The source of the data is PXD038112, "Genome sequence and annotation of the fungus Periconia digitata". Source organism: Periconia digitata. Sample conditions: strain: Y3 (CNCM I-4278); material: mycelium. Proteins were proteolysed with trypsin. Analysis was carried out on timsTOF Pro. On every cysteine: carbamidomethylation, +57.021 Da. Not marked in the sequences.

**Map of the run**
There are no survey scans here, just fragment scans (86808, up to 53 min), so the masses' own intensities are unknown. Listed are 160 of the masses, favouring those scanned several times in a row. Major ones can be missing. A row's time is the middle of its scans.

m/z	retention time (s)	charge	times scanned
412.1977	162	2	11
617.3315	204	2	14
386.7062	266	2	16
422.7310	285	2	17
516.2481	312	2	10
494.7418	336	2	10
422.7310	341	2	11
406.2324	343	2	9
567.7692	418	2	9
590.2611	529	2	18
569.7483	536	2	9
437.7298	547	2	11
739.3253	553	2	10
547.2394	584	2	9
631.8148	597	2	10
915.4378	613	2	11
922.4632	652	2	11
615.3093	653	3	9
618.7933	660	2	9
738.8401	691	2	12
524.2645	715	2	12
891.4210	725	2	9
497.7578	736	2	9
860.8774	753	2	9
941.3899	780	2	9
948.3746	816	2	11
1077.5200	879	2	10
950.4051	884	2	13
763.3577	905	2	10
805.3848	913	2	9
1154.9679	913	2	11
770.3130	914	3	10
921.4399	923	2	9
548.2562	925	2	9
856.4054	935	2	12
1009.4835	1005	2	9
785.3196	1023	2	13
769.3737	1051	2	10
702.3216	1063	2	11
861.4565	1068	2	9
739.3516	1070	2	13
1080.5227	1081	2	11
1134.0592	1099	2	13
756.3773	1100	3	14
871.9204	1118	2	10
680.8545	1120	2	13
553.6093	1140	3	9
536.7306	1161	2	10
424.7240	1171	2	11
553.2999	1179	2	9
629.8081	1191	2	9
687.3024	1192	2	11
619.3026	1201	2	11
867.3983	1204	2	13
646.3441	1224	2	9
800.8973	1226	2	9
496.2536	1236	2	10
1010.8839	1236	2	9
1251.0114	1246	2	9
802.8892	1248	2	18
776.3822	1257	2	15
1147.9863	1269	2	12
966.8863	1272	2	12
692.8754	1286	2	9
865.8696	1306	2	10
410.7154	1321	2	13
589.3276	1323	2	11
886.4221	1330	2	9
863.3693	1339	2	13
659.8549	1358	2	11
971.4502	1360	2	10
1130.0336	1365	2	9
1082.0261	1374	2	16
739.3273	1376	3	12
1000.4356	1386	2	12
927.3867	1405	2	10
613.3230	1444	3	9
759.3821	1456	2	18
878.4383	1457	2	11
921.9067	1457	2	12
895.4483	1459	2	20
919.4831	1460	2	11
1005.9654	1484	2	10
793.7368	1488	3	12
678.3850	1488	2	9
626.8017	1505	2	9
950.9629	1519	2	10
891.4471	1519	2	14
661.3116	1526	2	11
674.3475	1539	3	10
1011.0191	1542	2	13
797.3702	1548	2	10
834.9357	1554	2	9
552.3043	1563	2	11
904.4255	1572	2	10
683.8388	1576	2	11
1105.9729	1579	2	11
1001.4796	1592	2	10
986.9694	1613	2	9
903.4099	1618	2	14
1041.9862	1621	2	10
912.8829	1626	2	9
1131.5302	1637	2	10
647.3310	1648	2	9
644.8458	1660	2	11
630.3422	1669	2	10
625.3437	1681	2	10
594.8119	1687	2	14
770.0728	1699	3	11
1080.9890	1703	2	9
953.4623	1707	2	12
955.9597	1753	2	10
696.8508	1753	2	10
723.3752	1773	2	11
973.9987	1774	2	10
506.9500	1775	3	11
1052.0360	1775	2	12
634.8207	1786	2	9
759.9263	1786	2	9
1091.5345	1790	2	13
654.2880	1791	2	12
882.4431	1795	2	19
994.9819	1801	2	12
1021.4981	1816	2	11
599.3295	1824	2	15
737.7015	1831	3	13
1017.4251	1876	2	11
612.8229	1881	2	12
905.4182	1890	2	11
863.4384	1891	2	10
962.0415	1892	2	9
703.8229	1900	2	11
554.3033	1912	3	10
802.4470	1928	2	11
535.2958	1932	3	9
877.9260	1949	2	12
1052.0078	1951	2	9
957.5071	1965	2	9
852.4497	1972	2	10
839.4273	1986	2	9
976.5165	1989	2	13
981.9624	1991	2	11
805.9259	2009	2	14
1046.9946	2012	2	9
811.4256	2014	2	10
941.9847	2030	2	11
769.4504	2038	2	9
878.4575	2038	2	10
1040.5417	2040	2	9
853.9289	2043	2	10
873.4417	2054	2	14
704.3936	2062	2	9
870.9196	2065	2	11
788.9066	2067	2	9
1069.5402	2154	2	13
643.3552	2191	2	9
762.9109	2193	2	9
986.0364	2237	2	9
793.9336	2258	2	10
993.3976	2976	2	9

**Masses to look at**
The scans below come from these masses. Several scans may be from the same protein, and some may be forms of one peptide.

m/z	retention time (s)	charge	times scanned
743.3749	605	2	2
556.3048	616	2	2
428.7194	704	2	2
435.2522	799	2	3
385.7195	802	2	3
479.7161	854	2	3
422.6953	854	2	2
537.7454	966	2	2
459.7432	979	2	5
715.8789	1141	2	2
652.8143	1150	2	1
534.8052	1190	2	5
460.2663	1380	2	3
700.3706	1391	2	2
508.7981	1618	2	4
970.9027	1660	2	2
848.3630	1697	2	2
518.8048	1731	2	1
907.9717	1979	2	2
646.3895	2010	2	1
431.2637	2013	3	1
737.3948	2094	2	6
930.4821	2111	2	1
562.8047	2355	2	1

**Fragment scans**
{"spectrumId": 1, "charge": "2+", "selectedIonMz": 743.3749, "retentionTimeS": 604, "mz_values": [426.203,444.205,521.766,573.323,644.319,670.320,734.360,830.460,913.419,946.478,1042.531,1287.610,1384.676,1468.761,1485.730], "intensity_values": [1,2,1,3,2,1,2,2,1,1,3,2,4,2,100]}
Top candidate: TPSSAPDEKPSIEK - high, 90%
Source protein: SAP domain-containing protein (PDIGIT_LOCUS10059, A0A9W4UI27)
Peak annotations:
mz,ion
1485.730,parent
1384.676,y13
573.323,y5
1042.531,y9
444.205,b5
1287.610,y12
644.319,y12 2+
830.460,y7
734.360,parent-H2O 2+
426.203,b5-H2O
521.766,y9 2+
913.419,b9
670.320,b13 2+

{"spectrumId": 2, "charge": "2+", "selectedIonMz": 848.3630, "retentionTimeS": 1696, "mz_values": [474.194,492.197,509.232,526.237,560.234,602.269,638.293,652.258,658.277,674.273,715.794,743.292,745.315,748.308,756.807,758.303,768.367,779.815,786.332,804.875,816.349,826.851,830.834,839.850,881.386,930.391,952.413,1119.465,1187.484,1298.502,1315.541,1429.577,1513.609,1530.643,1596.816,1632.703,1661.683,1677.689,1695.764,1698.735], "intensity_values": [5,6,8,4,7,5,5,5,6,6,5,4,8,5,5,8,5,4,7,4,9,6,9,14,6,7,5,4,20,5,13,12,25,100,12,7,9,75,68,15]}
Top candidate: FPDAENAANEQQNTF - very high, 99%
Source protein: Cell division control protein 48 (PDIGIT_LOCUS14113, A0A9W4XYZ5)
Peak annotations:
mz,ion
1530.643,b14
1513.609,b14-NH3
1187.484,b11
839.850,parent-NH3 2+
1315.541,b12
1429.577,b13
816.349,b8
745.315,b7
509.232,y4
560.234,b5
930.391,b9
492.197,y4-NH3
674.273,b6
748.308,y6-H2O
1298.502,b12-NH3
1119.465,y10-NH3

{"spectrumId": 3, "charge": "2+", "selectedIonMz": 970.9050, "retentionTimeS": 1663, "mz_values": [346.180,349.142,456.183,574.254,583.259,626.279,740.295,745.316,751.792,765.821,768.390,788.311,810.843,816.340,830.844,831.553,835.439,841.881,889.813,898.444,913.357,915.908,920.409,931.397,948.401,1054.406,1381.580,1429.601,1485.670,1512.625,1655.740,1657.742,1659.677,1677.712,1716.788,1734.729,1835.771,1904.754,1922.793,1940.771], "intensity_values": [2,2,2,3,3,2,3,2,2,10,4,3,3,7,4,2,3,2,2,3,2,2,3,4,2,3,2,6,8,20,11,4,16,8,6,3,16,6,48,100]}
Against scan 2, this peptide measures about 245.08 Da heavier. Shared peaks include scan 2's b7, b8 and b13.
Top candidate: FPDAENAANEQQNTFGTS - high, 90%
Source protein: Cell division control protein 48 (PDIGIT_LOCUS14113, A0A9W4XYZ5)
Peak annotations:
mz,ion
1512.625,b14-H2O
1835.771,b17
1659.677,b15-H2O
1677.712,b15
816.340,b8
1429.601,b13
1734.729,b16
745.316,b7
913.357,b9-NH3
626.279,y6
1381.580,y13

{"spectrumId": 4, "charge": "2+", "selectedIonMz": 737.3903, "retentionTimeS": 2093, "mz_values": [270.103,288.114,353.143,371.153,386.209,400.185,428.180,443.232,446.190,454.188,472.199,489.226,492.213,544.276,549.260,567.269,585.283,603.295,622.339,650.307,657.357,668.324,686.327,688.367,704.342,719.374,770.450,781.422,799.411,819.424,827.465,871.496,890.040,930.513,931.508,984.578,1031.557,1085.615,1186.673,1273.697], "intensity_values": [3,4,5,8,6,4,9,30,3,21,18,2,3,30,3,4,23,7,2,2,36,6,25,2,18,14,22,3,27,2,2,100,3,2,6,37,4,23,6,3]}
Top candidate: [+42.0106]-SASTTITLITGPNR - very high, 99%
Source protein: Uncharacterized protein (PDIGIT_LOCUS1688, A0A9W4U5R1)
Peak annotations:
mz,ion
871.496,y8
984.578,y9
657.357,y6
443.232,y4
544.276,y5
799.411,b8-H2O
686.327,b7-H2O
585.283,b6-H2O
1085.615,y10
770.450,y7
704.342,b7
472.199,b5-H2O
371.153,b4-H2O
603.295,b6
386.209,y3
1186.673,y11
1031.557,b10
288.114,b3
1273.697,y12
270.103,b3-H2O
930.513,b9

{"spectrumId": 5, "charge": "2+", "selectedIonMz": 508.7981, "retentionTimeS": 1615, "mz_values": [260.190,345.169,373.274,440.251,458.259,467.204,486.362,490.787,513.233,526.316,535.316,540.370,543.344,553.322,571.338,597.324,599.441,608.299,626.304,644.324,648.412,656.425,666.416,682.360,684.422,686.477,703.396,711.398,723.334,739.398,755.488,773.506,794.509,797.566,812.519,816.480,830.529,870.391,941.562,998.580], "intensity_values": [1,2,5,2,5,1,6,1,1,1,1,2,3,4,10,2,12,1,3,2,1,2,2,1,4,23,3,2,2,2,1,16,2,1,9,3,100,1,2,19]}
Top candidate: GEGSSLILIK - very high, 99%
Source protein: Uncharacterized protein (PDIGIT_LOCUS1688, A0A9W4U5R1)
Peak annotations:
mz,ion
830.529,y8
686.477,y6
773.506,y7
599.441,y5
812.519,y8-H2O
486.362,y4
373.274,y3
626.304,b7-H2O
941.562,y9-H2O
739.398,b8-H2O
644.324,b7
513.233,b6-H2O
260.190,y2
755.488,y7-H2O

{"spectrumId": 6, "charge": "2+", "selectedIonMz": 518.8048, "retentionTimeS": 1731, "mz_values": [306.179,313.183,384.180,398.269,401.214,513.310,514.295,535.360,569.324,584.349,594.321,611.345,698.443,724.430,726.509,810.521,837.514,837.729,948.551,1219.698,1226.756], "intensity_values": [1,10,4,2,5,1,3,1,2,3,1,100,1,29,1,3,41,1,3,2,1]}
Top candidate: AQLLPIPER - very high, 99%
Source protein: SAP domain-containing protein (PDIGIT_LOCUS10059, A0A9W4UI27)
Peak annotations:
mz,ion
611.345,y5
837.514,y7
724.430,y6
313.183,b3
401.214,y3
384.180,y3-NH3
514.295,y4
948.551,y8-NH3
594.321,y5-NH3
306.179,y5 2+

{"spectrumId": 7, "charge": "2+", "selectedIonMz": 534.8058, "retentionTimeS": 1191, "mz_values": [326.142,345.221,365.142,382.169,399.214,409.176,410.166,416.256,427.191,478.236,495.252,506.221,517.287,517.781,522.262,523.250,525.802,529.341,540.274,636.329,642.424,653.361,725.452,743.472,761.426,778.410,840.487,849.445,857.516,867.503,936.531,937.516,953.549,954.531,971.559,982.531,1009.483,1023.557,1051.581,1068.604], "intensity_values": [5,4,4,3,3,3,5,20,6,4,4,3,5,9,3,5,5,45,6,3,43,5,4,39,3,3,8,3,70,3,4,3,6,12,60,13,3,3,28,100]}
Top candidate: PNNTLIAAVR - very high, 99%
Source protein: Uncharacterized protein (PDIGIT_LOCUS1688, A0A9W4U5R1)
Peak annotations:
mz,ion
1068.604,parent
857.516,y8
971.559,y9
529.341,y5
642.424,y6
743.472,y7
416.256,y4
954.531,y9-NH3
840.487,y8-NH3
953.549,y9-H2O
540.274,b5
427.191,b4
653.361,b6
525.802,parent-H2O 2+
523.250,b5-NH3
410.166,b4-NH3
326.142,b3
345.221,y3
725.452,y7-H2O
409.176,b4-H2O
522.262,b5-H2O
636.329,b6-NH3
778.410,b8-NH3

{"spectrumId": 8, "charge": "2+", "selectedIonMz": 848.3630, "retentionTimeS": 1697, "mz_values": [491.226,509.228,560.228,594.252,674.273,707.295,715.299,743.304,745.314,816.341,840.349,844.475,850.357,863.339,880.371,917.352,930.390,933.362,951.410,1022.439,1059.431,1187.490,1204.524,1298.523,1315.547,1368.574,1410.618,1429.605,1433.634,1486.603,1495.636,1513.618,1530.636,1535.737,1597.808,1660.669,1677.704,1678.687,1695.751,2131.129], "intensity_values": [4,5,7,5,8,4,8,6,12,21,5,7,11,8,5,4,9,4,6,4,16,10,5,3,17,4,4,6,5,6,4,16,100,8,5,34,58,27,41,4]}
The same precursor as scan 2 and at about the same time. The peaks in common include that scan's b7, b8, b9, b11, b12, b13, b14 and y4.
Top candidate: FPDAENAANEQQNTF - very high, 98%
Source protein: Cell division control protein 48 (PDIGIT_LOCUS14113, A0A9W4XYZ5)
Peak annotations:
mz,ion
1530.636,b14
816.341,b8
1315.547,b12
1513.618,b14-NH3
1059.431,b10
745.314,b7
1187.490,b11
930.390,b9
674.273,b6
863.339,y7-NH3
560.228,b5
1429.605,b13
951.410,y8
509.228,y4
880.371,y7
491.226,y4-H2O
1022.439,y9
1298.523,b12-NH3

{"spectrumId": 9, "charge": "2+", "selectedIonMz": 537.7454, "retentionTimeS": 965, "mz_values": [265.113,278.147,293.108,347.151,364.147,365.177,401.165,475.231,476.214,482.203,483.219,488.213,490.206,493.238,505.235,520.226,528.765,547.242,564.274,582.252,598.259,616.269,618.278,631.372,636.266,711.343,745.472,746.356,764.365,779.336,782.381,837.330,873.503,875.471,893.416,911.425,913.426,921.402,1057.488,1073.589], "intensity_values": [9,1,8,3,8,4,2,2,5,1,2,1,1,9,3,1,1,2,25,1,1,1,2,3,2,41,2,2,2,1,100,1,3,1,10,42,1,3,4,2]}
Top candidate: YEAFAQSMK - very high, 99%
Source protein: Cell division control protein 48 (PDIGIT_LOCUS14113, A0A9W4XYZ5)
Peak annotations:
mz,ion
782.381,y7
911.425,y8
711.343,y6
564.274,y5
893.416,y8-H2O
265.113,a2
493.238,y4
293.108,b2
364.147,b3
476.214,y4-NH3
365.177,y3
764.365,y7-H2O
475.231,y4-H2O
547.242,y5-NH3
779.336,b7-H2O
278.147,y2
582.252,b5

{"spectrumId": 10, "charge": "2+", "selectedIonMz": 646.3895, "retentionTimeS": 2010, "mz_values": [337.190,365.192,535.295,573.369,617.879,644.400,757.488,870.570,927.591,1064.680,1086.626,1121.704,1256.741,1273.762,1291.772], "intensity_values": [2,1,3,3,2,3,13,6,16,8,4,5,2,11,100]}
Top candidate: GIGHGILATLLAR - very high, 99%
Source protein: Uncharacterized protein (PDIGIT_LOCUS1688, A0A9W4U5R1)
Peak annotations:
mz,ion
1291.772,parent
927.591,y9
757.488,y7
870.570,y8
573.369,y5
644.400,y6
535.295,b6
617.879,y12 2+
365.192,b4

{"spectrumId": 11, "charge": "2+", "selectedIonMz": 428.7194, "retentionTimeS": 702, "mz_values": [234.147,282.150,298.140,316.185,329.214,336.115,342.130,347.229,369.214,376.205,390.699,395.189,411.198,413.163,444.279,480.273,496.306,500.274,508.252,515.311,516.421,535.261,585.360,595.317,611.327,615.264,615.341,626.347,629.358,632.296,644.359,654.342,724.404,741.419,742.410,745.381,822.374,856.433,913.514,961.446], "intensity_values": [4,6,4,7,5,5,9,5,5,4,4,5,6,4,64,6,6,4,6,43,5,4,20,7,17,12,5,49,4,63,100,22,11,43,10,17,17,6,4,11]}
Top candidate: DPEAPLSK - very high, 99%
Source protein: Uncharacterized protein (PDIGIT_LOCUS1688, A0A9W4U5R1)
Peak annotations:
mz,ion
644.359,y6
444.279,y4
626.347,y6-H2O
515.311,y5
741.419,y7
342.130,b3
369.214,int APLS
329.214,y3-H2O
347.229,y3
395.189,int PEAP
298.140,int PEA
413.163,b4
234.147,y2

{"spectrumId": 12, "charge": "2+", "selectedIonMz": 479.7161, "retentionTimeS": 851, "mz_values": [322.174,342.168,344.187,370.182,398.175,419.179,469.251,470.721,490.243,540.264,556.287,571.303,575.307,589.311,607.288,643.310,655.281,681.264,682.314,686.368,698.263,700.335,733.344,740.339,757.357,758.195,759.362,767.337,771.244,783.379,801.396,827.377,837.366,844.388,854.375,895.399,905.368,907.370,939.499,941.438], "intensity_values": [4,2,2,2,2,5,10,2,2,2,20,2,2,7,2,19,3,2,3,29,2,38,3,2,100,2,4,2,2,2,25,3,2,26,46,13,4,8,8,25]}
Top candidate: NSGGSSFFR - very high, 99%
Source protein: Cell division control protein 48 (PDIGIT_LOCUS14113, A0A9W4XYZ5)
Peak annotations:
mz,ion
757.357,y7
700.335,y6
844.388,y8
556.287,y4
643.310,y5
469.251,y3

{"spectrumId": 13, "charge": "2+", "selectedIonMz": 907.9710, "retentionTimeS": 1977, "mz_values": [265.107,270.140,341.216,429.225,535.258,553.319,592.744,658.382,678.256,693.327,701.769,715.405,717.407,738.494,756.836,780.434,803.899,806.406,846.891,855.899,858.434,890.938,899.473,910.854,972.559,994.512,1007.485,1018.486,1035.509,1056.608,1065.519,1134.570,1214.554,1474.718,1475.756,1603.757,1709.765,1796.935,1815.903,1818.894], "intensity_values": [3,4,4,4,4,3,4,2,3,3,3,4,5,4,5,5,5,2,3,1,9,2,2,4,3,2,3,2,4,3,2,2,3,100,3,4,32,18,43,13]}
Top candidate: VLQPGWVQTDMGTLAAK - high, 85%
Source protein: Uncharacterized protein (PDIGIT_LOCUS1688, A0A9W4U5R1)
Peak annotations:
mz,ion
1474.718,y14
858.434,y16 2+
780.434,b7
341.216,b3
1035.509,y10
1018.486,y10-NH3
899.473,parent-NH3 2+
806.406,y8
1134.570,y11

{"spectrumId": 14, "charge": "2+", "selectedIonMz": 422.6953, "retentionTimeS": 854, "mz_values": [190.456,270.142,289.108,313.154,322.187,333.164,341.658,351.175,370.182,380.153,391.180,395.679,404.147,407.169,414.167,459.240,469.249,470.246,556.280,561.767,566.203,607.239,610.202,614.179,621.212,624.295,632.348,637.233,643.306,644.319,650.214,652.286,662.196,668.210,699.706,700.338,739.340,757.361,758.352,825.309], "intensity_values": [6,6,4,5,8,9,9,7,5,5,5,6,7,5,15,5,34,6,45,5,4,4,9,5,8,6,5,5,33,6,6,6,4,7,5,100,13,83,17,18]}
Compared with scan 12, the neutral mass is about 114.04 Da lighter. The peaks in common include scan 12's y3, y4, y6 and y7.
Top candidate: SGGSSFFR - very high, 99%
Source protein: Cell division control protein 48 (PDIGIT_LOCUS14113, A0A9W4XYZ5)
Peak annotations:
mz,ion
700.338,y6
757.361,y7
556.280,y4
469.249,y3
739.340,y7-H2O
322.187,y2
370.182,y7-H2O 2+
313.154,y5-H2O 2+

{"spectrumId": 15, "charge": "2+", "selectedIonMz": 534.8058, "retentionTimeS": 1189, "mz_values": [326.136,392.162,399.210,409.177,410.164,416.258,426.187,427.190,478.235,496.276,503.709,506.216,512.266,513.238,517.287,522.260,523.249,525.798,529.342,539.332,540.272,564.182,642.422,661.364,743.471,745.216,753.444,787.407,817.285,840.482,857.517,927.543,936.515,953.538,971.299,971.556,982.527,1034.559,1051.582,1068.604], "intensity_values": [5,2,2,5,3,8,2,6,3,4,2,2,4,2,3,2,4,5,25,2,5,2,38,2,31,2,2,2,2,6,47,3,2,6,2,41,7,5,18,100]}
The same precursor as scan 7 and at about the same time. The peaks in common include scan 7's b4, b5, y4, y5, y6, y7, y8 and y9.
Top candidate: PNNTLIAAVR - very high, 99%
Source protein: Uncharacterized protein (PDIGIT_LOCUS1688, A0A9W4U5R1)
Peak annotations:
mz,ion
1068.604,parent
857.517,y8
971.556,y9
642.422,y6
743.471,y7
529.342,y5
416.258,y4
840.482,y8-NH3
953.538,y9-H2O
427.190,b4
409.177,b4-H2O
525.798,parent-H2O 2+
540.272,b5
523.249,b5-NH3
410.164,b4-NH3
522.260,b5-H2O

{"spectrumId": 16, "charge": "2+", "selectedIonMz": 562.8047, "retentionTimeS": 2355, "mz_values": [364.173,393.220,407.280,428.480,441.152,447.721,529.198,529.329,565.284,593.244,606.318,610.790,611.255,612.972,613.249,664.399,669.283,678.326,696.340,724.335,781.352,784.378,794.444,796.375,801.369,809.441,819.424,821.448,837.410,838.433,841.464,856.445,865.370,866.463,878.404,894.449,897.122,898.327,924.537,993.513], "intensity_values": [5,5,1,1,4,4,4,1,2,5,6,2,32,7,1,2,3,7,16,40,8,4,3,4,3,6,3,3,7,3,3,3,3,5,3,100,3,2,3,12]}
Top candidate: HMDINLLGVL - low, 55%
Source protein: Uncharacterized protein (PDIGIT_LOCUS1688, A0A9W4U5R1), if the peptide is right
Peak annotations:
mz,ion
894.449,b8
724.335,b6
611.255,b5
696.340,a6
993.513,b9
837.410,b7
593.244,b5-H2O
447.721,b8 2+
819.424,b7-H2O

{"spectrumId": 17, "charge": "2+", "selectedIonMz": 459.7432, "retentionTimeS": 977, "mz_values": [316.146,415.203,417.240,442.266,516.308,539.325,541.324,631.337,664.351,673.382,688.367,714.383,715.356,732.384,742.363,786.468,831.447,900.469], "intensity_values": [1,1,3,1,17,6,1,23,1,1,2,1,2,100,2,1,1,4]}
Top candidate: SVTDVEIR - very high, 99%
Source protein: Cell division control protein 48 (PDIGIT_LOCUS14113, A0A9W4XYZ5)
Peak annotations:
mz,ion
732.384,y6
631.337,y5
516.308,y4
417.240,y3
715.356,y6-NH3
831.447,y7
316.146,int VTD

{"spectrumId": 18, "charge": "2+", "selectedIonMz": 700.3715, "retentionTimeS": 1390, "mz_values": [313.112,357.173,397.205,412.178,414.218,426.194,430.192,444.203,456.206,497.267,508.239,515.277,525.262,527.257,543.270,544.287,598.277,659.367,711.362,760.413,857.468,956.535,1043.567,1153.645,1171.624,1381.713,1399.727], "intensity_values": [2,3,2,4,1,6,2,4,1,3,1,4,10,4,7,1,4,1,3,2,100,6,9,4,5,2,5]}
Top candidate: IDQSVPTDAAAAIK - high, 90%
Source protein: Uncharacterized protein (PDIGIT_LOCUS1688, A0A9W4U5R1)
Peak annotations:
mz,ion
857.468,y9
525.262,b5-H2O
1043.567,y11
543.270,b5
426.194,b4-H2O
956.535,y10
1171.624,y12
1399.727,parent
515.277,a5
444.203,b4
357.173,b3
430.192,int DQSV
760.413,y8
456.206,int PTDAA
659.367,y7

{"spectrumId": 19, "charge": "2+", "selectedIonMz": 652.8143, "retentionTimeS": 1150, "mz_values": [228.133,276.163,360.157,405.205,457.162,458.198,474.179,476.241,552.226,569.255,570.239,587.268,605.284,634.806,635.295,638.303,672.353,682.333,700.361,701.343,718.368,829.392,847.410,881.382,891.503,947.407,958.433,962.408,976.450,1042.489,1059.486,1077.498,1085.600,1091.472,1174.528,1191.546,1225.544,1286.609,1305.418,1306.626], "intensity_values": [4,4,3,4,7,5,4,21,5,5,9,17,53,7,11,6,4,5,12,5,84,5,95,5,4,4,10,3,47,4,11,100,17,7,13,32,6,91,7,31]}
Top candidate: LNTEELEAETR - very high, 99%
Source protein: SAP domain-containing protein (PDIGIT_LOCUS10059, A0A9W4UI27)
Peak annotations:
mz,ion
1077.498,y9
847.410,y7
718.368,y6
605.284,y5
976.450,y8
1191.546,y10
476.241,y4
587.268,b5
1174.528,y10-NH3
700.361,b6
1059.486,y9-H2O
958.433,y8-H2O
570.239,b5-NH3
829.392,b7
682.333,b6-H2O
701.343,y6-NH3
569.255,b5-H2O
228.133,b2
405.205,y3
474.179,int NTEE
276.163,y2
672.353,a6

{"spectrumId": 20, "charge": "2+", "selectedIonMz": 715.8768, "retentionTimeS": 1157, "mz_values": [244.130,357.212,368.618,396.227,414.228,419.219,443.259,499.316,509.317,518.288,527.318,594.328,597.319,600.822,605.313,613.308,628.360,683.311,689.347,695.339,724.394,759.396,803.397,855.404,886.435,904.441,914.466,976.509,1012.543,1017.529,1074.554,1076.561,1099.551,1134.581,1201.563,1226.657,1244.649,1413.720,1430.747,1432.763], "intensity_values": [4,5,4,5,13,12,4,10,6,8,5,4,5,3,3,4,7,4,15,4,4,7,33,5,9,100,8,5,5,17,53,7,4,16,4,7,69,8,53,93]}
Top candidate: SVGLGITNGNVSQGK - very high, 99%
Source protein: Inhibitor of growth protein (PDIGIT_LOCUS3638, A0A9W4U705)
Peak annotations:
mz,ion
904.441,y9
1244.649,y13
1430.747,parent
1074.554,y11
803.397,y8
1017.529,y10
689.347,y7
414.228,b5
419.219,y4
886.435,y9-H2O
518.288,y5
1226.657,y13-H2O
628.360,b7
509.317,b6-H2O
527.318,b6
357.212,b4
396.227,b5-H2O
1012.543,b11
244.130,b3
594.328,y12 2+
724.394,b8-H2O

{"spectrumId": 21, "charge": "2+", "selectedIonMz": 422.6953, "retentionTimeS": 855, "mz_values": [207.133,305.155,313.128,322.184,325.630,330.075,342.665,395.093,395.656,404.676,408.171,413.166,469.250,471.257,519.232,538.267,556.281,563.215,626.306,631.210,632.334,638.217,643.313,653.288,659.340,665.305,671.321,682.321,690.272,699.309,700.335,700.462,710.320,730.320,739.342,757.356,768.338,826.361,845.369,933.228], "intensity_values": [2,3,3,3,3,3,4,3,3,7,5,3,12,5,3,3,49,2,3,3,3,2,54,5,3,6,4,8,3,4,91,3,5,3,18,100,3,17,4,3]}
The same precursor as scan 14 and at about the same time. The peaks in common include that scan's y2, y3, y4, y6 and y7.
Top candidate: SGGSSFFR - very high, 99%
Source protein: Cell division control protein 48 (PDIGIT_LOCUS14113, A0A9W4XYZ5)
Peak annotations:
mz,ion
757.356,y7
700.335,y6
643.313,y5
556.281,y4
739.342,y7-H2O
469.250,y3
682.321,y6-H2O
305.155,y2-NH3
322.184,y2
538.267,y4-H2O

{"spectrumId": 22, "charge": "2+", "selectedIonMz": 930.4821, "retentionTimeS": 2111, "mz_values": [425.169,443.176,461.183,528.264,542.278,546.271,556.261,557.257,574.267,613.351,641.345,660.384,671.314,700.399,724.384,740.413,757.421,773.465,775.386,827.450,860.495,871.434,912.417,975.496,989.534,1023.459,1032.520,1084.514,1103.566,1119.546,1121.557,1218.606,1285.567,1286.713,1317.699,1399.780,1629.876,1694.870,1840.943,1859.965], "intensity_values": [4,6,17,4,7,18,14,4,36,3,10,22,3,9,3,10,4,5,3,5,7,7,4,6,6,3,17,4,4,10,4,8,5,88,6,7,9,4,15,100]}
Top candidate: ETTELPSLESLPTTTLK - very high, 99%
Source protein: Inhibitor of growth protein (PDIGIT_LOCUS3638, A0A9W4U705)
Peak annotations:
mz,ion
1859.965,parent
1286.713,y12
574.267,b5
660.384,y6
546.271,a5
461.183,b4
556.261,b5-H2O
1629.876,y15
700.399,y13 2+
860.495,y8
871.434,b8
1399.780,y13
443.176,b4-H2O
989.534,y9
773.465,y7
671.314,b6

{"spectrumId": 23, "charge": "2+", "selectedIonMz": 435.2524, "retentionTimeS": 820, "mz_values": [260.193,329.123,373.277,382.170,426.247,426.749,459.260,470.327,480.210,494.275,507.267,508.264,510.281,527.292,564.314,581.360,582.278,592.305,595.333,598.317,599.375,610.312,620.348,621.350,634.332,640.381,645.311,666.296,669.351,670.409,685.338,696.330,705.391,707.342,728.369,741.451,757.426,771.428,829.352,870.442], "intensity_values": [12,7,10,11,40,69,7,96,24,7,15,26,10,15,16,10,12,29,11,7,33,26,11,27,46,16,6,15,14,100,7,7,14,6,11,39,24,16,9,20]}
Top candidate: QAAEPLLK - very high, 99%
Source protein: Uncharacterized protein (PDIGIT_LOCUS1688, A0A9W4U5R1)
Peak annotations:
mz,ion
670.409,y6
470.327,y4
426.749,parent-NH3 2+
426.247,parent-H2O 2+
741.451,y7
599.375,y5
592.305,b6-H2O
610.312,b6
480.210,b5-NH3
705.391,b7-H2O
260.193,y2
382.170,b4-H2O
581.360,y5-H2O
373.277,y3

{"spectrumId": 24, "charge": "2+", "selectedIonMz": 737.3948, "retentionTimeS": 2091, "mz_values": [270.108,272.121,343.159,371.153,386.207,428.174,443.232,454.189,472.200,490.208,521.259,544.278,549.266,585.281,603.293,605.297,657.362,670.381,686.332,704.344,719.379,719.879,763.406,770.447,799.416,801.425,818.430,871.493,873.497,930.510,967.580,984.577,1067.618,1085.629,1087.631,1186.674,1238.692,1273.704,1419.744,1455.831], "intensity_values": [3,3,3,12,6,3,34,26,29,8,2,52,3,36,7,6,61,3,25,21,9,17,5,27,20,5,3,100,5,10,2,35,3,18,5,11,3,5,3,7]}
Same precursor as scan 4 and at about the same time. Recurring here: scan 4's y5, y6, y7, y8, y9, y10, y11 and y12.
Top candidate: [+42.0106]-SASTTITLITGPNR - very high, 99%
Source protein: Uncharacterized protein (PDIGIT_LOCUS1688, A0A9W4U5R1)
Peak annotations:
mz,ion
871.493,y8
657.362,y6
544.278,y5
585.281,b6-H2O
984.577,y9
443.232,y4
472.200,b5-H2O
770.447,y7
686.332,b7-H2O
704.344,b7
799.416,b8-H2O
1085.629,y10
371.153,b4-H2O
1186.674,y11
930.510,b9
490.208,b5
603.293,b6
386.207,y3
1273.704,y12
270.108,b3-H2O
1067.618,y10-H2O

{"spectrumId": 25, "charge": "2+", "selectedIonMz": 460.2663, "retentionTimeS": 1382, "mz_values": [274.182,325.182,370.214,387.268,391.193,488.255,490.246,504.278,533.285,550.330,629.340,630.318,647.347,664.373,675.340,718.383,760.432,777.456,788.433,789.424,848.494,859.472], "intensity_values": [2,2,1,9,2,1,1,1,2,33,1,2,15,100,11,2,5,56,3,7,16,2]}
Top candidate: AALNYLVR - very high, 99%
Source protein: Uncharacterized protein (PDIGIT_LOCUS1688, A0A9W4U5R1)
Peak annotations:
mz,ion
664.373,y5
777.456,y6
550.330,y4
848.494,y7
647.347,y5-NH3
387.268,y3
760.432,y6-NH3
391.193,int LNY
274.182,y2
504.278,int LNYL

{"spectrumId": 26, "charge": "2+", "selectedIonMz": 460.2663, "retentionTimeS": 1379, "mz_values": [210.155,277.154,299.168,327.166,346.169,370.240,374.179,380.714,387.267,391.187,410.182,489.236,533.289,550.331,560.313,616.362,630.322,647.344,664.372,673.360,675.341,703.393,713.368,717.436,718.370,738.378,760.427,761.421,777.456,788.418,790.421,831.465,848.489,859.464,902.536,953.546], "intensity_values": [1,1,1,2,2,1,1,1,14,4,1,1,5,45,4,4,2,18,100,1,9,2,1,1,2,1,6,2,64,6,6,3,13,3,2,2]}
Same precursor as scan 25 and at about the same time. The peaks in common include that scan's y3, y4, y5, y6 and y7.
Top candidate: AALNYLVR - very high, 99%
Source protein: Uncharacterized protein (PDIGIT_LOCUS1688, A0A9W4U5R1)
Peak annotations:
mz,ion
664.372,y5
777.456,y6
550.331,y4
647.344,y5-NH3
387.267,y3
848.489,y7
760.427,y6-NH3
831.465,y7-NH3
370.240,y3-NH3
299.168,int ALN
380.714,y6-NH3 2+
277.154,int YL

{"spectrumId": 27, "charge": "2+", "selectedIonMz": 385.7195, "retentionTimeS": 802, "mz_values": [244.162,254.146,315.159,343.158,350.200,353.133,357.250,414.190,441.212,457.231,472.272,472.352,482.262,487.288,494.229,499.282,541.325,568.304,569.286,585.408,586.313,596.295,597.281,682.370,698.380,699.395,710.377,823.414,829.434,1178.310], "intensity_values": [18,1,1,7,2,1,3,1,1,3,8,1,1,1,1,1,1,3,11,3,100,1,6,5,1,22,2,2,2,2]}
Top candidate: ALNDLPK - very high, 99%
Source protein: Uncharacterized protein (PDIGIT_LOCUS1688, A0A9W4U5R1)
Peak annotations:
mz,ion
586.313,y5
699.395,y6
244.162,y2
569.286,y5-NH3
472.272,y4
343.158,int LND
682.370,y6-NH3
357.250,y3
568.304,y5-H2O
350.200,y6 2+
414.190,b4

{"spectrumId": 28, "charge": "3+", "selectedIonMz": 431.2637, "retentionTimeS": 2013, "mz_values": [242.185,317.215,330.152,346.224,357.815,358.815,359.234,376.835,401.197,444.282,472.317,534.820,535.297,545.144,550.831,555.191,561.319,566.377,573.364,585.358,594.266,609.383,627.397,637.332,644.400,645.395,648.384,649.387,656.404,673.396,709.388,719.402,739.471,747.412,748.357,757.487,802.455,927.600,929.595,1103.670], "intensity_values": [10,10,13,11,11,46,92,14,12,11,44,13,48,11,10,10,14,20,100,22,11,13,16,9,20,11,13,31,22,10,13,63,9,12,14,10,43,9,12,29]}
Same neutral mass as scan 10, in a different charge state and at about the same time. Recurring here: scan 10's b6, y5, y6, y7 and y9.
Top candidate: GIGHGILATLLAR - very high, 99%
Source protein: Uncharacterized protein (PDIGIT_LOCUS1688, A0A9W4U5R1)
Peak annotations:
mz,ion
573.364,y5
359.234,y3
719.402,b8
535.297,b6
472.317,y4
802.455,b9-H2O
1103.670,y11-H2O
644.400,y6
609.383,y12-NH3 2+
648.384,b7
757.487,y7
739.471,y7-H2O
927.600,y9

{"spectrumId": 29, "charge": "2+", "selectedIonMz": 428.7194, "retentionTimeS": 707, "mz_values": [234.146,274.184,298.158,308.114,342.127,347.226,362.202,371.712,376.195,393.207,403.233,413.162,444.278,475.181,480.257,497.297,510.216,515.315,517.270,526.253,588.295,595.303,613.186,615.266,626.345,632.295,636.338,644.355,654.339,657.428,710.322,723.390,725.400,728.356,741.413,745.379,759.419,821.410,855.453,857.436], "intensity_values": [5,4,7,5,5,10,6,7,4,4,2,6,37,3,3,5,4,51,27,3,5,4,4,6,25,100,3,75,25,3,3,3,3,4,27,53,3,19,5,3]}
Same precursor as scan 11 and at about the same time. Recurring here: scan 11's b3, b4, y2, y3, y4, y5, y6 and y7.
Top candidate: DPEAPLSK - very high, 99%
Source protein: Uncharacterized protein (PDIGIT_LOCUS1688, A0A9W4U5R1)
Peak annotations:
mz,ion
644.355,y6
515.315,y5
444.278,y4
741.413,y7
626.345,y6-H2O
347.226,y3
362.202,y7-H2O 2+
413.162,b4
234.146,y2
342.127,b3
595.303,int PEAPLS
510.216,b5
723.390,y7-H2O
710.322,b7

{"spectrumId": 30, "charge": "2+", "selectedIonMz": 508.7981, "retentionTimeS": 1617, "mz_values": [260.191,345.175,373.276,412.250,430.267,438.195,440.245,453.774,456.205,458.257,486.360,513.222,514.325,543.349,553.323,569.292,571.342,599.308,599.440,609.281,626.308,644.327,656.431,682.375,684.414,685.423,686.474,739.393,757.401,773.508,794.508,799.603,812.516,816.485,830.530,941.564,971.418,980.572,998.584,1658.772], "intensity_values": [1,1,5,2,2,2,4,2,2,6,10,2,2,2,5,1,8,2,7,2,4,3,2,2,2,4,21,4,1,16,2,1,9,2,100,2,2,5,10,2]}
The same precursor as scan 5 and at about the same time. Recurring here: that scan's b7, y2, y3, y4, y5, y6, y7 and y8.
Top candidate: GEGSSLILIK - very high, 99%
Source protein: Uncharacterized protein (PDIGIT_LOCUS1688, A0A9W4U5R1)
Peak annotations:
mz,ion
830.530,y8
686.474,y6
773.508,y7
486.360,y4
812.516,y8-H2O
599.440,y5
373.276,y3
626.308,b7-H2O
739.393,b8-H2O
644.327,b7
513.222,b6-H2O
941.564,y9-H2O
757.401,b8
260.191,y2
345.175,int GSSL

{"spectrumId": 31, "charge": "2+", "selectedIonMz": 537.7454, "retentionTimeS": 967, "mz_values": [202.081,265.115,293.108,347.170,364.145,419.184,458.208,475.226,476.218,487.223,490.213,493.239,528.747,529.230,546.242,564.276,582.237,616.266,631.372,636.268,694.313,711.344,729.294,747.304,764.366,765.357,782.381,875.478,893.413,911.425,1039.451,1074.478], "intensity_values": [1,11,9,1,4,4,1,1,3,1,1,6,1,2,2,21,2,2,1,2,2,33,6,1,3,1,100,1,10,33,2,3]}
The same precursor as scan 9 and at about the same time. The peaks in common include that scan's b2, b3, y4, y5, y6, y7 and y8.
Top candidate: YEAFAQSMK - very high, 99%
Source protein: Cell division control protein 48 (PDIGIT_LOCUS14113, A0A9W4XYZ5)
Peak annotations:
mz,ion
782.381,y7
711.344,y6
911.425,y8
564.276,y5
265.115,a2
893.413,y8-H2O
293.108,b2
493.239,y4
364.145,b3
476.218,y4-NH3
764.366,y7-H2O
1074.478,parent
529.230,parent-NH3 2+
694.313,y6-NH3
347.170,y3-H2O
765.357,y7-NH3
528.747,parent-H2O 2+
475.226,y4-H2O

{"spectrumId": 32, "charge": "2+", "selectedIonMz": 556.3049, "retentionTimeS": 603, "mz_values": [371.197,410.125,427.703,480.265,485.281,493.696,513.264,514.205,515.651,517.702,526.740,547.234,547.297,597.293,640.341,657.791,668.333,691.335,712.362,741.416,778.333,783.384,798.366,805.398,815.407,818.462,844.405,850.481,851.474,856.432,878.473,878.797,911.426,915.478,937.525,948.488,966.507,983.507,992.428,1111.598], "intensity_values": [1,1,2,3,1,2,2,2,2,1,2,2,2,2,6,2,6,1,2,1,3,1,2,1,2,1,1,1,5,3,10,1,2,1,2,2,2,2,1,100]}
Compared with scan 11, this peptide measures about 255.17 Da heavier. The peaks in common include scan 11's y7. Moved by the same mass: scan 11's b3 to 597.293 (b5 here), b4 to 668.333 (b6 here).
Top candidate: VRDPEAPLSK - moderate, 80%
Source protein: Uncharacterized protein (PDIGIT_LOCUS1688, A0A9W4U5R1), if the peptide is right
Peak annotations:
mz,ion
1111.598,parent
878.473,b8
668.333,b6
640.341,a6
856.432,y8
948.488,b9-NH3
547.297,parent-H2O 2+
597.293,b5
741.416,y7
371.197,b3

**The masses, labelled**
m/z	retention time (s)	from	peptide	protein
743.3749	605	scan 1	TPSSAPDEKPSIEK	SAP domain-containing protein (A0A9W4UI27)
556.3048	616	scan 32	VRDPEAPLSK (uncertain)	Uncharacterized protein (A0A9W4U5R1), if the peptide is right
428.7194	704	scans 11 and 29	DPEAPLSK	Uncharacterized protein (A0A9W4U5R1)
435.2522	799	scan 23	QAAEPLLK	Uncharacterized protein (A0A9W4U5R1)
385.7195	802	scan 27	ALNDLPK	Uncharacterized protein (A0A9W4U5R1)
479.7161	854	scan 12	NSGGSSFFR	Cell division control protein 48 (A0A9W4XYZ5)
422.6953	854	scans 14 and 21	SGGSSFFR	Cell division control protein 48 (A0A9W4XYZ5)
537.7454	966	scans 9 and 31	YEAFAQSMK	Cell division control protein 48 (A0A9W4XYZ5)
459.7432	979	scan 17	SVTDVEIR	Cell division control protein 48 (A0A9W4XYZ5)
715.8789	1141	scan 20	SVGLGITNGNVSQGK	Inhibitor of growth protein (A0A9W4U705)
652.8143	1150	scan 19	LNTEELEAETR	SAP domain-containing protein (A0A9W4UI27)
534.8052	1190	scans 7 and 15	PNNTLIAAVR	Uncharacterized protein (A0A9W4U5R1)
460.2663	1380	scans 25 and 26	AALNYLVR	Uncharacterized protein (A0A9W4U5R1)
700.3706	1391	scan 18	IDQSVPTDAAAAIK	Uncharacterized protein (A0A9W4U5R1)
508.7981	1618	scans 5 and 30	GEGSSLILIK	Uncharacterized protein (A0A9W4U5R1)
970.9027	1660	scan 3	FPDAENAANEQQNTFGTS	Cell division control protein 48 (A0A9W4XYZ5)
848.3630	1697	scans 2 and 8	FPDAENAANEQQNTF	Cell division control protein 48 (A0A9W4XYZ5)
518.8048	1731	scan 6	AQLLPIPER	SAP domain-containing protein (A0A9W4UI27)
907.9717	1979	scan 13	VLQPGWVQTDMGTLAAK	Uncharacterized protein (A0A9W4U5R1)
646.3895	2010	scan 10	GIGHGILATLLAR	Uncharacterized protein (A0A9W4U5R1)
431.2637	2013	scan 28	GIGHGILATLLAR	Uncharacterized protein (A0A9W4U5R1)
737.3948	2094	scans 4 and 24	[+42.0106]-SASTTITLITGPNR	Uncharacterized protein (A0A9W4U5R1)
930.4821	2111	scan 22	ETTELPSLESLPTTTLK	Inhibitor of growth protein (A0A9W4U705)
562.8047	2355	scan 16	HMDINLLGVL (uncertain)	Uncharacterized protein (A0A9W4U5R1), if the peptide is right

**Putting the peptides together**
- Scans 1, 6 and 19: 3 peptides of SAP domain-containing protein (PDIGIT_LOCUS10059, A0A9W4UI27). These scans cover residues 169-191 and 203-213 of its 693 residues.
- Scans 2, 3, 8, 9, 12, 14, 17, 21 and 31: 6 peptides of Cell division control protein 48 (PDIGIT_LOCUS14113, A0A9W4XYZ5). These scans cover residues 767-774 and 776-811 of its 819 residues.
- Scans 4, 5, 7, 10, 11, 13, 15, 18, 23, 24, 25, 26, 27, 28, 29 and 30: 10 peptides of Uncharacterized protein (PDIGIT_LOCUS1688, A0A9W4U5R1). These scans cover residues 2-77, 125-132, 167-174 and 187-203 of its 247 residues. Scans 16 and 32 may belong here too.
- Scans 20 and 22: 2 peptides of Inhibitor of growth protein (PDIGIT_LOCUS3638, A0A9W4U705). These scans cover residues 321-335 and 499-515 of its 715 residues.